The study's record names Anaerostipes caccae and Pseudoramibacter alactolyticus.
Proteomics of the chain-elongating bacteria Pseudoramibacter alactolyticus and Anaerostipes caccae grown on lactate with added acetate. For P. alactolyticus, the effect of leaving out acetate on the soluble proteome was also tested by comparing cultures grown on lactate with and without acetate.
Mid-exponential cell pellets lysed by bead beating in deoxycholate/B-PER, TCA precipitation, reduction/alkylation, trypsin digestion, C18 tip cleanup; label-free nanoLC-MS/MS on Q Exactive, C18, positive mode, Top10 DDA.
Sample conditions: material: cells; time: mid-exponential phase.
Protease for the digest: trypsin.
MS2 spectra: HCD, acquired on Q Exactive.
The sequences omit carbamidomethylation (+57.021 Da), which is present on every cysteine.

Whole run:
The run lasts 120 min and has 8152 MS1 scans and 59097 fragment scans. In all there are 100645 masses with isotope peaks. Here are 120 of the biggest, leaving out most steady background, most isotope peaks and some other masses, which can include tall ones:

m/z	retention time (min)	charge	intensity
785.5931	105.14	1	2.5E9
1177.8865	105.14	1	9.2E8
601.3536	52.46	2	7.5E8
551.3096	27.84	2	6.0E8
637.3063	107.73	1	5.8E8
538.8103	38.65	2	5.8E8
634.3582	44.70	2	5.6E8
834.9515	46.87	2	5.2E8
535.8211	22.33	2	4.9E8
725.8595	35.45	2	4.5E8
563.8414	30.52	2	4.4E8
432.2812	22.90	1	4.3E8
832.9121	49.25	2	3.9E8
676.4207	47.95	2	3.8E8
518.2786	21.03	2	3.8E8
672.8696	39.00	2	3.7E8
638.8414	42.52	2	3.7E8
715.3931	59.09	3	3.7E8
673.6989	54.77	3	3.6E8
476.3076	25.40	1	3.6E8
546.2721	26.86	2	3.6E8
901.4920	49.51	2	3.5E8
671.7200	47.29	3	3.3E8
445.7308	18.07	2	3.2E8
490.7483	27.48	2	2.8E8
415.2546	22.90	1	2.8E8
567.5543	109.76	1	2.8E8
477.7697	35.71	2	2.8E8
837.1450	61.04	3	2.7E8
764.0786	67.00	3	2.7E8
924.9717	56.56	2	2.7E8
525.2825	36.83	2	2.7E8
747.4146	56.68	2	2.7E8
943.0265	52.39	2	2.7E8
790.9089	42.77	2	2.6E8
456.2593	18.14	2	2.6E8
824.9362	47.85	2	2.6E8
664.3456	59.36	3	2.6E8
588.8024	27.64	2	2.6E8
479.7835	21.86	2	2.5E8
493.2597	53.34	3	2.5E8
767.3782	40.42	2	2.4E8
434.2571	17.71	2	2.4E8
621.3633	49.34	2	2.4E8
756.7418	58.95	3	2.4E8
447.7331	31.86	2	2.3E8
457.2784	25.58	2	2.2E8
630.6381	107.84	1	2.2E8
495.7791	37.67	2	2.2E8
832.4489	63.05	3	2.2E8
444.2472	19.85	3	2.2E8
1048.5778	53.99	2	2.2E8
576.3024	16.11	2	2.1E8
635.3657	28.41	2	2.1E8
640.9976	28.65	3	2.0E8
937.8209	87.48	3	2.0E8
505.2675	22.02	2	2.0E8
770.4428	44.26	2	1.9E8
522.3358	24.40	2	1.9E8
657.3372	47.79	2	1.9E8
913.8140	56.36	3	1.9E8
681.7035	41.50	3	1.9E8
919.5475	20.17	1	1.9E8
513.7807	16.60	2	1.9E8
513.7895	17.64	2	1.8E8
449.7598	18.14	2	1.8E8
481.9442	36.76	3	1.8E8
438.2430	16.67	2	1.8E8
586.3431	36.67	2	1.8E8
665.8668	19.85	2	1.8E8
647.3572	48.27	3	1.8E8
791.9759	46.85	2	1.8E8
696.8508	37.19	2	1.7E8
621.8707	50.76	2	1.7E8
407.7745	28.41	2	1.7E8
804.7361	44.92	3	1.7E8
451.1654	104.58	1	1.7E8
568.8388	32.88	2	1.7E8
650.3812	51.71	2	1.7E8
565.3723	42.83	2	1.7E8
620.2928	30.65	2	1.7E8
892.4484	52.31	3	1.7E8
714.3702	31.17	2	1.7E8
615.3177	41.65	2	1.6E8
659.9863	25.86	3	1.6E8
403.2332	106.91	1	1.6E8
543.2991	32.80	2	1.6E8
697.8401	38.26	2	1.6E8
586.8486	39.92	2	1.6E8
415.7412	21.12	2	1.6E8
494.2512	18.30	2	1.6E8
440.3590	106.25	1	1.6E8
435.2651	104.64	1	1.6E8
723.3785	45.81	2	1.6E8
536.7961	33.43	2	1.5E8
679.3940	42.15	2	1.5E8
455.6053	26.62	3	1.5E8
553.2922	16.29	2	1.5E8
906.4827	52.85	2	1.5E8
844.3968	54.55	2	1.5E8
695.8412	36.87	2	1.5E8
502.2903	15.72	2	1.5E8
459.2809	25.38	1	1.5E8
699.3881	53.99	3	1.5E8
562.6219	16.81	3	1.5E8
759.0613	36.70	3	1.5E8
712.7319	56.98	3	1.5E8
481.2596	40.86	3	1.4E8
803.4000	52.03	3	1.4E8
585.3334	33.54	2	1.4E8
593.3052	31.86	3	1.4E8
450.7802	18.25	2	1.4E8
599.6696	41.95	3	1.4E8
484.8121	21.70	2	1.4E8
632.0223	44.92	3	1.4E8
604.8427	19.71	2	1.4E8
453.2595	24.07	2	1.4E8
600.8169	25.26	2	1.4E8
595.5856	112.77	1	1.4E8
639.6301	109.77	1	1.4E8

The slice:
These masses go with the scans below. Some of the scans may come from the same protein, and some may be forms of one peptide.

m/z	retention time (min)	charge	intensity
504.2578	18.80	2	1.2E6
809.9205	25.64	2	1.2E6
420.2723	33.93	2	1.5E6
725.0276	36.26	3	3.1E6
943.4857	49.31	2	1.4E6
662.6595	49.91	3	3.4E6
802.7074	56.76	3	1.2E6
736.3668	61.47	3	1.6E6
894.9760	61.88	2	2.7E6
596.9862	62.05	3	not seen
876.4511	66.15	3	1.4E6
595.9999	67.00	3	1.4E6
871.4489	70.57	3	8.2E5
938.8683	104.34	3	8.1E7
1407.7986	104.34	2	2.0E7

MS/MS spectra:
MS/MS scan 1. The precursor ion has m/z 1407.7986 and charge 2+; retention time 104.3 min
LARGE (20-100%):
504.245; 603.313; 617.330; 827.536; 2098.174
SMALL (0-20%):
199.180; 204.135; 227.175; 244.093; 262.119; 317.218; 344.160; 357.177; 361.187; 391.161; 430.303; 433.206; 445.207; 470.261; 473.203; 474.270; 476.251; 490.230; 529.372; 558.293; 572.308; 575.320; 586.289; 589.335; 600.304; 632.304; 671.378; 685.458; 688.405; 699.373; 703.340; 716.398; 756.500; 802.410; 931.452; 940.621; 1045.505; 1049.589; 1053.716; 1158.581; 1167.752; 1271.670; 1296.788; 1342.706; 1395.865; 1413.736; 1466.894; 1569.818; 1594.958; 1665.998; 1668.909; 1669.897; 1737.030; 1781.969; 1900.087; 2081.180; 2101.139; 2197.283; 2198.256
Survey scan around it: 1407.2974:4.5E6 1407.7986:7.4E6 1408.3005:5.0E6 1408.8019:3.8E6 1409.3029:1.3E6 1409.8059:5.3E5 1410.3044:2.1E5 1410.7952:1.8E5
Putative peptide: ILENFVPTYAAQAVENLIAAGVVIIGK isolated at M+1, 0.99
Protein: Glutamyl-tRNA(Gln) amidotransferase subunit A (gatA, B0MG89, Anaerostipes caccae)
Annotated peaks: 199.180 a2, 204.135 y2, 227.175 b2, 244.093 internal EN, 262.119 internal NF, 317.218 y3, 357.177 internal LEN, 361.187 internal NFV, 391.161 internal ENF, 430.303 y4, 433.206 internal PTYA, 470.261 b4, 490.230 internal ENFV, 504.245 internal LENF, 529.372 y5, 589.335 a5, 600.304 b5-NH3, 617.330 b5, 632.304 internal PTYAAQ, 685.458 y7, 688.405 a6, 699.373 b6-NH3, 716.398 b6, 756.500 y8, 827.536 y9, 940.621 y10, 1167.752 y12, 1296.788 y13, 1395.865 y14, 1466.894 y15, 1594.958 y16, 1665.998 y17, 1737.030 y18, 1900.087 y19, 2081.180 y21-NH3, 2098.174 y21, 2197.283 y22

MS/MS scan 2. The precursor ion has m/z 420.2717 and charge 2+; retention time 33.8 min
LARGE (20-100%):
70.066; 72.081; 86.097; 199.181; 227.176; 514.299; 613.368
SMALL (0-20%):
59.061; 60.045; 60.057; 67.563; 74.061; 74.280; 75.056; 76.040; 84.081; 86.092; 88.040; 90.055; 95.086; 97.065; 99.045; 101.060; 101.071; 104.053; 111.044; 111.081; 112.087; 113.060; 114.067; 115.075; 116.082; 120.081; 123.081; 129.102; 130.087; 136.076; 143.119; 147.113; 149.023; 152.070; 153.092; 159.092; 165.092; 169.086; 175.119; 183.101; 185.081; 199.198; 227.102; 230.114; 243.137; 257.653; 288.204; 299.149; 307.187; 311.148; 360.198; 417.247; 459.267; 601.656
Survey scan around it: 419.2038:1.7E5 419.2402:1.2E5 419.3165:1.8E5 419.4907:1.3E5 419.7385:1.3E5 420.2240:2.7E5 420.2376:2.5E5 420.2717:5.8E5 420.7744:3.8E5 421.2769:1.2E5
Putative peptide: LLVPELR, 0.98
Protein: Arginine biosynthesis bifunctional protein ArgJ (argJ, B0MCF9, Anaerostipes caccae)
Annotated peaks: 70.066 imm(P), 72.081 imm(V), 86.097 imm(L/I), 112.087 imm(R-NH3), 175.119 y1, 199.181 a2, 227.102 internal PE, 227.176 b2, 257.653 y4++, 288.204 y2, 307.187 y5++, 417.247 y3, 514.299 y4, 613.368 y5

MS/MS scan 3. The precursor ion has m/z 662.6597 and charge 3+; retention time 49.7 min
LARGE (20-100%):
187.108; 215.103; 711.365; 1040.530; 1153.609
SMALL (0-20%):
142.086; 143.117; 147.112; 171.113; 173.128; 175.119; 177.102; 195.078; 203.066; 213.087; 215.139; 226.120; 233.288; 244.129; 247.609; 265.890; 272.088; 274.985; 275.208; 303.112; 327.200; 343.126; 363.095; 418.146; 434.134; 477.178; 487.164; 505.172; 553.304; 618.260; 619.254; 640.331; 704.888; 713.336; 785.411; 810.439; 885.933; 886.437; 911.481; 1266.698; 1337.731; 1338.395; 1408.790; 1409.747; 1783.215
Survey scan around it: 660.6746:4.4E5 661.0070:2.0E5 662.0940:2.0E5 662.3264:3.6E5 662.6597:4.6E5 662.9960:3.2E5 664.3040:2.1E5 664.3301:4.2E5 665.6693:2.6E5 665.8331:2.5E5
Putative peptide: DVSDCAALLETVASYDKK isolated at M+1, 0.99
Protein: Glutamyl-tRNA(Gln) amidotransferase subunit A (gatA, B0MG89, Anaerostipes caccae)
Annotated peaks: 143.117 internal VA-CO, 147.112 y1, 171.113 internal VA, 187.108 a2, 203.066 internal SD, 215.103 b2, 244.129 internal DK, 275.208 y2, 303.112 internal CAA, 363.095 internal SDC, 434.134 internal SDCA, 553.304 y4, 640.331 y5, 704.888 y13++, 711.365 y6, 810.439 y7, 885.933 y16++, 886.437 y16++ M+1, 911.481 y8, 1040.530 y9, 1153.609 y10, 1266.698 y11, 1337.731 y12, 1408.790 y13

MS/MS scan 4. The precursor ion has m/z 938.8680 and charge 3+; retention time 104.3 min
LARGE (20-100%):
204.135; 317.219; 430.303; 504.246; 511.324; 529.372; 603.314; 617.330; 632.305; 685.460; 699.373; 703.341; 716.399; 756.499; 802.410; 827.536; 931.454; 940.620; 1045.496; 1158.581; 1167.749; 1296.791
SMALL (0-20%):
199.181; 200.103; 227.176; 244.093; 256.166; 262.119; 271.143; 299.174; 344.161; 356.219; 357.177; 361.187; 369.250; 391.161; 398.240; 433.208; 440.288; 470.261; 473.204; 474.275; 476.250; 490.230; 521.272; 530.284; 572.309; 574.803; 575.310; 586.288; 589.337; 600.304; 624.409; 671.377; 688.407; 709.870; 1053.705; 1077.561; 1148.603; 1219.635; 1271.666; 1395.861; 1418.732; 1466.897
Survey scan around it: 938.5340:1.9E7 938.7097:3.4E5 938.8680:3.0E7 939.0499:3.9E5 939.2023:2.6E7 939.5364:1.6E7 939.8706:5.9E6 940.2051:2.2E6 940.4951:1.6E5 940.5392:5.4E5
Putative peptide: ILENFVPTYAAQAVENLIAAGVVIIGK isolated at M+1, 0.99
Protein: Glutamyl-tRNA(Gln) amidotransferase subunit A (gatA, B0MG89, Anaerostipes caccae)
Annotated peaks: 199.181 a2, 200.103 internal AQ, 204.135 y2, 227.176 b2, 244.093 internal EN, 256.166 internal IAA, 262.119 internal NF, 271.143 internal AAQ, 299.174 internal QAV, 317.219 y3, 356.219 b3, 357.177 internal LEN, 361.187 internal NFV, 369.250 internal LIAA, 391.161 internal ENF, 430.303 y4, 433.208 internal PTYA, 470.261 b4, 490.230 internal ENFV, 504.246 internal LENF, 529.372 y5, 589.337 a5, 600.304 b5-NH3, 617.330 b5, 632.305 internal PTYAAQ, 685.460 y7, 688.407 a6, 699.373 b6-NH3, 716.399 b6, 756.499 y8, 827.536 y9, 940.620 y10, 1053.705 y11, 1077.561 b9, 1148.603 b10, 1167.749 y12, 1219.635 b11, 1296.791 y13, 1395.861 y14, 1418.732 b13, 1466.897 y15

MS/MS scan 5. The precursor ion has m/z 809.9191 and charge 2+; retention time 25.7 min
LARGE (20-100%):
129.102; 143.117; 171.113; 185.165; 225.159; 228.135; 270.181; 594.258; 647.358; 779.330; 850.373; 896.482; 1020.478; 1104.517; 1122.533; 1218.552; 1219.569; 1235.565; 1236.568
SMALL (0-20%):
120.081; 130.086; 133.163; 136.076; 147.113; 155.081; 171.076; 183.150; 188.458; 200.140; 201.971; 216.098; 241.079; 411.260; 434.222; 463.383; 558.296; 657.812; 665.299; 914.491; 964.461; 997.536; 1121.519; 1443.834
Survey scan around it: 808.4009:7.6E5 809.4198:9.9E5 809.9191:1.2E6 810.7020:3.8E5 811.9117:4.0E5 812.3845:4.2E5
Putative peptide: AVVINTGIANACTGEK isolated at M+1, 0.99
Protein: Arginine biosynthesis bifunctional protein ArgJ (argJ, B0MCF9, Anaerostipes caccae)
Annotated peaks: 129.102 y1-H2O, 130.086 y1-NH3, 143.117 a2, 147.113 y1, 171.113 b2, 200.140 internal IN-CO, 216.098 internal NT, 228.135 internal IN, 270.181 b3, 434.222 y4, 594.258 y5, 665.299 y6, 779.330 y7, 850.373 y8, 1020.478 y10, 1104.517 y11-NH3, 1121.519 y11, 1122.533 y11 M+1, 1218.552 y12-NH3, 1235.565 y12, 1236.568 y12 M+1

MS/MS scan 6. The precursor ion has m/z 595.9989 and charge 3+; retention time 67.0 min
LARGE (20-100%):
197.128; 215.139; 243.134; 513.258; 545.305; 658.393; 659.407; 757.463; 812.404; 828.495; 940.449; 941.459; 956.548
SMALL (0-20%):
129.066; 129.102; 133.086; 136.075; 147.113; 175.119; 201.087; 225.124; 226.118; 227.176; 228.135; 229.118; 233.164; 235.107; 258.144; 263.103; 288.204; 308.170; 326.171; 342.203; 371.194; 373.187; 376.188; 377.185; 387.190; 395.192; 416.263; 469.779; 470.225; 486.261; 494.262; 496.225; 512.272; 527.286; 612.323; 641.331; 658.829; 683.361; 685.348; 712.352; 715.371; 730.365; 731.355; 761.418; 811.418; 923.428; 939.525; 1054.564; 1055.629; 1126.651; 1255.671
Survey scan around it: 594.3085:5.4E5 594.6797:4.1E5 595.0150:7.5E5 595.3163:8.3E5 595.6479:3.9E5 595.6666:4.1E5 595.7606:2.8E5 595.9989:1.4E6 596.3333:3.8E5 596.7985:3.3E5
Putative peptide: EITSVEAVQAVLEQIR isolated at M+1, 0.99
Protein: Glutamyl-tRNA(Gln) amidotransferase subunit A (gatA, B0MG89, Anaerostipes caccae)
Annotated peaks: 175.119 y1, 201.087 internal EA, 215.139 a2, 225.124 b2-H2O, 228.135 internal VQ, 229.118 internal VE, 243.134 b2, 288.204 y2, 326.171 b3-H2O, 342.203 internal VLE, 371.194 internal LEQ, 387.190 internal SVEA, 416.263 y3, 469.779 y8-H2O++, 512.272 b5-H2O, 527.286 y4-H2O, 545.305 y4, 658.393 y5, 712.352 b7-H2O, 730.365 b7, 757.463 y6, 811.418 b8-H2O, 828.495 y7, 939.525 y8-NH3, 940.449 b9-NH3, 941.459 b9-NH3 M+1, 956.548 y8, 1055.629 y9, 1126.651 y10

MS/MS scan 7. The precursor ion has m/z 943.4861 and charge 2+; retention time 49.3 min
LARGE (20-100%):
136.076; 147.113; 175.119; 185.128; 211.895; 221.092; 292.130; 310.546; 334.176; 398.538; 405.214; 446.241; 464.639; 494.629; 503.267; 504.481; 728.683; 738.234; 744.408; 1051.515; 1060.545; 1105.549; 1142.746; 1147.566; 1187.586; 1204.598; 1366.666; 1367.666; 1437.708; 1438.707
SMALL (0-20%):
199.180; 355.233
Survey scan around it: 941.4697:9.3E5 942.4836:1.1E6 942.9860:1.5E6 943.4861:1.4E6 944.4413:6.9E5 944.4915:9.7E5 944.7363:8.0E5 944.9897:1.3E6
Putative peptide: YGLIAYGSSLDQIGPMAK isolated at M+2, 0.60; alternatively YGLIAYGSSLDQ[Deamidated]IGPMAK isolated at M+1, 0.30
A deamidated peptide is hard to tell from a heavier isotope of the unmodified one.
Protein: Glutamyl-tRNA(Gln) amidotransferase subunit A (gatA, B0MG89, Anaerostipes caccae)
Annotated peaks, assuming the first: 136.076 imm(Y), 147.113 y1, 185.128 internal IA, 221.092 b2, 292.130 internal AYG, 334.176 b3, 355.233 internal GLIA, 405.214 internal IAYG, 446.241 y4, 503.267 y5, 744.408 y7, 1366.666 y13, 1367.666 y13 M+1, 1437.708 y14, 1438.707 b14

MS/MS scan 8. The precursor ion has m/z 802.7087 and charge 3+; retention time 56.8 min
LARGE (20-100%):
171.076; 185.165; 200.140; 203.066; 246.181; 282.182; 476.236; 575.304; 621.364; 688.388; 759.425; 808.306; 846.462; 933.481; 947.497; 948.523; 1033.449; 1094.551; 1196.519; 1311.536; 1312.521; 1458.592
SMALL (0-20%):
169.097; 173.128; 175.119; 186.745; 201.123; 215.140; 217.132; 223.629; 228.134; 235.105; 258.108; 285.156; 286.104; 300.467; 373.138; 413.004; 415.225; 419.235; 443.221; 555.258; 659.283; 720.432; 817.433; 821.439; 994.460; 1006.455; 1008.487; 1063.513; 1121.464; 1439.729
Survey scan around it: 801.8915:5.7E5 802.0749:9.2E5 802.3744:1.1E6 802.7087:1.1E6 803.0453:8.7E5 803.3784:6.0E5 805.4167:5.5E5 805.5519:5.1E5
Putative peptide: DSTSIERDEYDFTSALVDDVK isolated at M+1, 0.99
Protein: Glutamyl-tRNA(Gln) amidotransferase subunit A (gatA, B0MG89, Anaerostipes caccae)
Annotated peaks: 173.128 internal SI-CO, 201.123 internal SI, 203.066 b2, 246.181 y2, 286.104 b3-H2O, 373.138 b4-H2O, 415.225 y8-NH3++, 476.236 y4, 575.304 y5, 688.388 y6, 759.425 y7, 846.462 y8, 947.497 y9, 1033.449 b9, 1196.519 b10, 1311.536 b11, 1458.592 b12

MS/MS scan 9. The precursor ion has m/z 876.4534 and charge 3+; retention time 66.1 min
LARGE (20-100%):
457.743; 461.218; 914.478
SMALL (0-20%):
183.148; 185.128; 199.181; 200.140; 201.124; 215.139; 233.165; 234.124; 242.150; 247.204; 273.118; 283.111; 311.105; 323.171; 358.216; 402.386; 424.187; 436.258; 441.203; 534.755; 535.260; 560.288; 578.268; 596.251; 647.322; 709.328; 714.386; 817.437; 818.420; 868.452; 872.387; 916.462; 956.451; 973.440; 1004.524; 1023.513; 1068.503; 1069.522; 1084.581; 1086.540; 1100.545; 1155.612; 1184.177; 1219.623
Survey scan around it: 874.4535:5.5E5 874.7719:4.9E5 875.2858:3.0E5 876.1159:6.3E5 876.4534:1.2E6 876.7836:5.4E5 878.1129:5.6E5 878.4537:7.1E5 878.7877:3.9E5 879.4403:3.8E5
Putative peptide: M[Oxidation]YLGDIYTISANLAGLPGISVPCGK isolated at M+1, 0.98
Protein: Glutamyl-tRNA(Gln) amidotransferase subunit A (gatA, B0MG89, Anaerostipes caccae)
Annotated peaks: 185.128 internal LA, 201.124 internal IS, 215.139 internal TI, 242.150 internal LAG, 273.118 internal SAN, 283.111 a2, 311.105 b2, 424.187 b3, 457.743 y9++, 461.218 y4, 560.288 y5, 647.322 y6, 709.328 b6, 817.437 y8, 872.387 b7, 914.478 y9, 973.440 b8, 1068.503 b9-H2O, 1084.581 y11, 1155.612 y12

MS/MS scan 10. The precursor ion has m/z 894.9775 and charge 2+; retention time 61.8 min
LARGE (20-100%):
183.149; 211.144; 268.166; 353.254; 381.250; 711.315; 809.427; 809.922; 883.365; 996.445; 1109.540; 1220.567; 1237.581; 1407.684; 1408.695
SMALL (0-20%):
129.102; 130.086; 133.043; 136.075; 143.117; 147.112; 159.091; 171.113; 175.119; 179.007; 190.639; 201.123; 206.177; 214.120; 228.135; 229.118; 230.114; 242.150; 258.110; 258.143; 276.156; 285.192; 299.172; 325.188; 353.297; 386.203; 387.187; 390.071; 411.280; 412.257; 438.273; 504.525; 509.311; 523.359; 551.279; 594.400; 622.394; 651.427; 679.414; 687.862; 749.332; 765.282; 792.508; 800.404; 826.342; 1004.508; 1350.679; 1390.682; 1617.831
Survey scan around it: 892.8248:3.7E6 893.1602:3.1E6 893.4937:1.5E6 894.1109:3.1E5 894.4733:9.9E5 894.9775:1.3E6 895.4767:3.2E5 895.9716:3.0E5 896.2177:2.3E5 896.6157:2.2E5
Putative peptide: GLPIGLQLLGDCFQEK isolated at M+1, 0.99
Protein: Glutamyl-tRNA(Gln) amidotransferase subunit A (gatA, B0MG89, Anaerostipes caccae)
Annotated peaks: 129.102 y1-H2O, 130.086 y1-NH3, 133.043 imm(C(cam)), 143.117 a2, 147.112 y1, 171.113 b2, 183.149 internal LP-CO, 211.144 internal LP, 230.114 internal QE-CO, 242.150 internal LQ, 258.110 internal QE, 258.143 y2-H2O, 268.166 b3, 276.156 y2, 299.172 internal GLQ, 353.254 a4, 381.250 b4, 386.203 y3-H2O, 387.187 y3-NH3, 412.257 internal IGLQ, 438.273 b5, 509.311 internal PIGLQ, 551.279 y4, 622.394 internal PIGLQL, 679.414 b7, 711.315 y5, 792.508 b8, 800.404 y14-H2O++, 809.427 y14++, 809.922 y14++ M+1, 826.342 y6, 883.365 y7, 996.445 y8, 1109.540 y9, 1220.567 y10-NH3, 1237.581 y10, 1350.679 y11, 1390.682 y12-NH3, 1407.684 y12, 1408.695 y12 M+1, 1617.831 y14

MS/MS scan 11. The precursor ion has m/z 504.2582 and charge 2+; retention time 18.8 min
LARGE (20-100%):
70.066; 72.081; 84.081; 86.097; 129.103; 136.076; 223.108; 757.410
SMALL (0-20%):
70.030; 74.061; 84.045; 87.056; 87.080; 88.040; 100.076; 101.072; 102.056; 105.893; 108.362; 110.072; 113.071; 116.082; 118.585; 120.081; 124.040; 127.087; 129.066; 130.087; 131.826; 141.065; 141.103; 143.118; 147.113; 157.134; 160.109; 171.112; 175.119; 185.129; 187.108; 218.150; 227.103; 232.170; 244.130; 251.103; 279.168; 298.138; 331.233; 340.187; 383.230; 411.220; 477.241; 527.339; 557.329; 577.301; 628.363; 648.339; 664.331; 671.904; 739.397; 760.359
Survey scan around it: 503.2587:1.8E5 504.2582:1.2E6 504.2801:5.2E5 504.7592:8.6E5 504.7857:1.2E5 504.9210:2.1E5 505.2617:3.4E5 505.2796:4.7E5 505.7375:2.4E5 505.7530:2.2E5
Putative peptide: SYEAPEIAK, 0.99
Protein: Glutamyl-tRNA(Gln) amidotransferase subunit A (gatA, B0MG89, Anaerostipes caccae)
Annotated peaks: 70.066 imm(P), 84.045 imm(E-H2O), 84.081 imm(K-NH3), 86.097 imm(L/I), 102.056 imm(E), 129.103 y1-H2O, 130.087 y1-NH3, 136.076 imm(Y), 147.113 y1, 157.134 internal IA-CO, 185.129 internal IA, 218.150 y2, 223.108 a2, 227.103 internal PE, 251.103 b2, 279.168 y5++, 298.138 internal EAP, 331.233 y3, 340.187 internal PEI, 557.329 y5, 628.363 y6, 739.397 y7-H2O, 757.410 y7

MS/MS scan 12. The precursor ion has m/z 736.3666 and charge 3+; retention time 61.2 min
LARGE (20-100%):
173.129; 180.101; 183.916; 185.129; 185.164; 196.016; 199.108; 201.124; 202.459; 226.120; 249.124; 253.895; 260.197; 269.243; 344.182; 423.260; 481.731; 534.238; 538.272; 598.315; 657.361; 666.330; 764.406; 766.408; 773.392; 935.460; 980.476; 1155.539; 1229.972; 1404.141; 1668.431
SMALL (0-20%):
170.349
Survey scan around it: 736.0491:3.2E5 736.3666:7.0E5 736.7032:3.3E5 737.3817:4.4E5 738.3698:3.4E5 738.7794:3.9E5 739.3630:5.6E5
Putative peptide: IM[Oxidation]LGSFVLSSGYYDAYYLK isolated at M+1, 0.90
Protein: Glutamyl-tRNA(Gln) amidotransferase subunit A (gatA, B0MG89, Anaerostipes caccae)
Annotated peaks: 260.197 y2, 423.260 y3, 657.361 y5, 764.406 b7, 935.460 y7, 1155.539 y9

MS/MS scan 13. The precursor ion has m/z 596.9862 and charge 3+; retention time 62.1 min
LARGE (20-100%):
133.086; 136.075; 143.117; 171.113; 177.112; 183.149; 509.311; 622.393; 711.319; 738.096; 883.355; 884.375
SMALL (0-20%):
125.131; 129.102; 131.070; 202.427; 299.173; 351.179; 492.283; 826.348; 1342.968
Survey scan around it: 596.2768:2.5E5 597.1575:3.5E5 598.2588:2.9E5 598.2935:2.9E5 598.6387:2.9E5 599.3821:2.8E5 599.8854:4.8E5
Putative peptide: GLPIGLQLLGDCFQEK isolated at M+1, 0.90
Protein: Glutamyl-tRNA(Gln) amidotransferase subunit A (gatA, B0MG89, Anaerostipes caccae)
Annotated peaks: 129.102 y1-H2O, 143.117 a2, 171.113 b2, 299.173 internal GLQ, 509.311 internal PIGLQ, 622.393 internal PIGLQL, 711.319 y5, 826.348 y6, 883.355 y7

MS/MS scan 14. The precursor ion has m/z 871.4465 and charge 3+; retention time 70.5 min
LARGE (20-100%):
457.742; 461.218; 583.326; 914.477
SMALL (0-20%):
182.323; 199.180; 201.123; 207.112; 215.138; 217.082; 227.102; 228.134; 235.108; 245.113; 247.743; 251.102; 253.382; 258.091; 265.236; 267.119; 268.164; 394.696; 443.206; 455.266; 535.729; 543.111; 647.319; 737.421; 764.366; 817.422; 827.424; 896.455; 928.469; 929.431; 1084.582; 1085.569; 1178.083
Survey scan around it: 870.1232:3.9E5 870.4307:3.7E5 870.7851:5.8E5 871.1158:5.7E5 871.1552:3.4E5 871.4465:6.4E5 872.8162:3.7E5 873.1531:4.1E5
Putative peptide: MYLGDIYTISAN[Deamidated]LAGLPGISVPCGK isolated at M+1, 0.55; alternatively other, 0.45
Protein: Glutamyl-tRNA(Gln) amidotransferase subunit A (gatA, B0MG89, Anaerostipes caccae), if the peptide is right
Annotated peaks: 201.123 internal IS, 215.138 internal TI, 258.091 internal PC, 267.119 a2, 268.164 internal GLP, 443.206 y4-H2O, 457.742 y9++, 461.218 y4, 647.319 y6, 817.422 y8, 914.477 y9, 1084.582 y11

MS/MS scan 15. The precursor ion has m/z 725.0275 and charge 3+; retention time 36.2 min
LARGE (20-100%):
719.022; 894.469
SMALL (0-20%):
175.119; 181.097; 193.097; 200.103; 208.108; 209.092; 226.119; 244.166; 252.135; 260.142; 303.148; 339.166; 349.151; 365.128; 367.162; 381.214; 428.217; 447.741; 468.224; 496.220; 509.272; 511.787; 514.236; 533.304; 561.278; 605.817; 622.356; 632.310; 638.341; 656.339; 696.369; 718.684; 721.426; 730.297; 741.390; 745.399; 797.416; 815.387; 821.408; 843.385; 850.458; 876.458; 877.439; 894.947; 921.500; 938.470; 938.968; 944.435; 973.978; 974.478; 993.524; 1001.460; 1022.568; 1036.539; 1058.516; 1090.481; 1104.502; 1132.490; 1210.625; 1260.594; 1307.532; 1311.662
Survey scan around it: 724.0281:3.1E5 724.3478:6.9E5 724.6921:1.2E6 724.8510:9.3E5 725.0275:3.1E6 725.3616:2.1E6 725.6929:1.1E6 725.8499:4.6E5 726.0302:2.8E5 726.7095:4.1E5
Putative peptide: QPASFCGITGMKPTYGTISR isolated at M+1, 0.99
Protein: Glutamyl-tRNA(Gln) amidotransferase subunit A (gatA, B0MG89, Anaerostipes caccae)
Annotated peaks: 175.119 y1, 208.108 b2-H2O, 209.092 b2-NH3, 226.119 b2, 260.142 internal MK, 365.128 internal FCG, 367.162 b4-NH3, 447.741 y8++, 511.787 y9++, 514.236 b5-NH3, 533.304 y5, 605.817 y11++, 656.339 y12++, 696.369 y6, 718.684 prec-H2O+++, 719.022 prec-NH3+++, 730.297 b7-H2O, 741.390 y14++, 797.416 y7, 821.408 y15++, 843.385 b8-H2O, 876.458 y8-H2O, 877.439 y8-NH3, 894.469 y8, 894.947 y16++, 938.470 y17++, 938.968 y17++ M+1, 944.435 b9-H2O, 973.978 y18++, 974.478 y18++ M+1, 1001.460 b10-H2O, 1022.568 y9, 1132.490 b11-H2O, 1210.625 y11, 1260.594 b12-H2O, 1311.662 y12

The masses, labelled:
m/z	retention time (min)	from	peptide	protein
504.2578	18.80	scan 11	SYEAPEIAK	gatA
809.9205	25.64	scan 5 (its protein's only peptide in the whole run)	AVVINTGIANACTGEK isolated at M+1	argJ (rests on one peptide)
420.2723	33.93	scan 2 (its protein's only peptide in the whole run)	LLVPELR	argJ (rests on one peptide)
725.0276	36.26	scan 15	QPASFCGITGMKPTYGTISR isolated at M+1	gatA
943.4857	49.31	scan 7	YGLIAYGSSLDQIGPMAK isolated at M+2 (uncertain)	gatA
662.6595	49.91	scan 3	DVSDCAALLETVASYDKK isolated at M+1	gatA
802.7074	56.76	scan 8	DSTSIERDEYDFTSALVDDVK isolated at M+1	gatA
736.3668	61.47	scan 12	IM[Oxidation]LGSFVLSSGYYDAYYLK isolated at M+1	gatA
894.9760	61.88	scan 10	GLPIGLQLLGDCFQEK isolated at M+1	gatA
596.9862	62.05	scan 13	GLPIGLQLLGDCFQEK isolated at M+1	gatA
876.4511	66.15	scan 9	M[Oxidation]YLGDIYTISANLAGLPGISVPCGK isolated at M+1	gatA
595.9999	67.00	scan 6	EITSVEAVQAVLEQIR isolated at M+1	gatA
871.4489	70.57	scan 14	MYLGDIYTISAN[Deamidated]LAGLPGISVPCGK isolated at M+1 (uncertain)	gatA, if the peptide is right
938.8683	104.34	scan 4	ILENFVPTYAAQAVENLIAAGVVIIGK isolated at M+1	gatA
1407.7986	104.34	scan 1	ILENFVPTYAAQAVENLIAAGVVIIGK isolated at M+1	gatA

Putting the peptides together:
- Scans 1, 3, 4, 6, 7, 8, 9, 10, 11, 12, 13 and 15: 10 peptides of Glutamyl-tRNA(Gln) amidotransferase subunit A (gatA, B0MG89, Anaerostipes caccae). These scans cover residues 19-34, 95-121, 181-257, 359-377, 421-445, 449-464 and 478-486 of its 490 residues. Scan 14 may belong here too.
- Scans 2 and 5: 2 peptides of Arginine biosynthesis bifunctional protein ArgJ (argJ, B0MCF9, Anaerostipes caccae). These scans cover residues 72-87 and 133-139 of its 408 residues.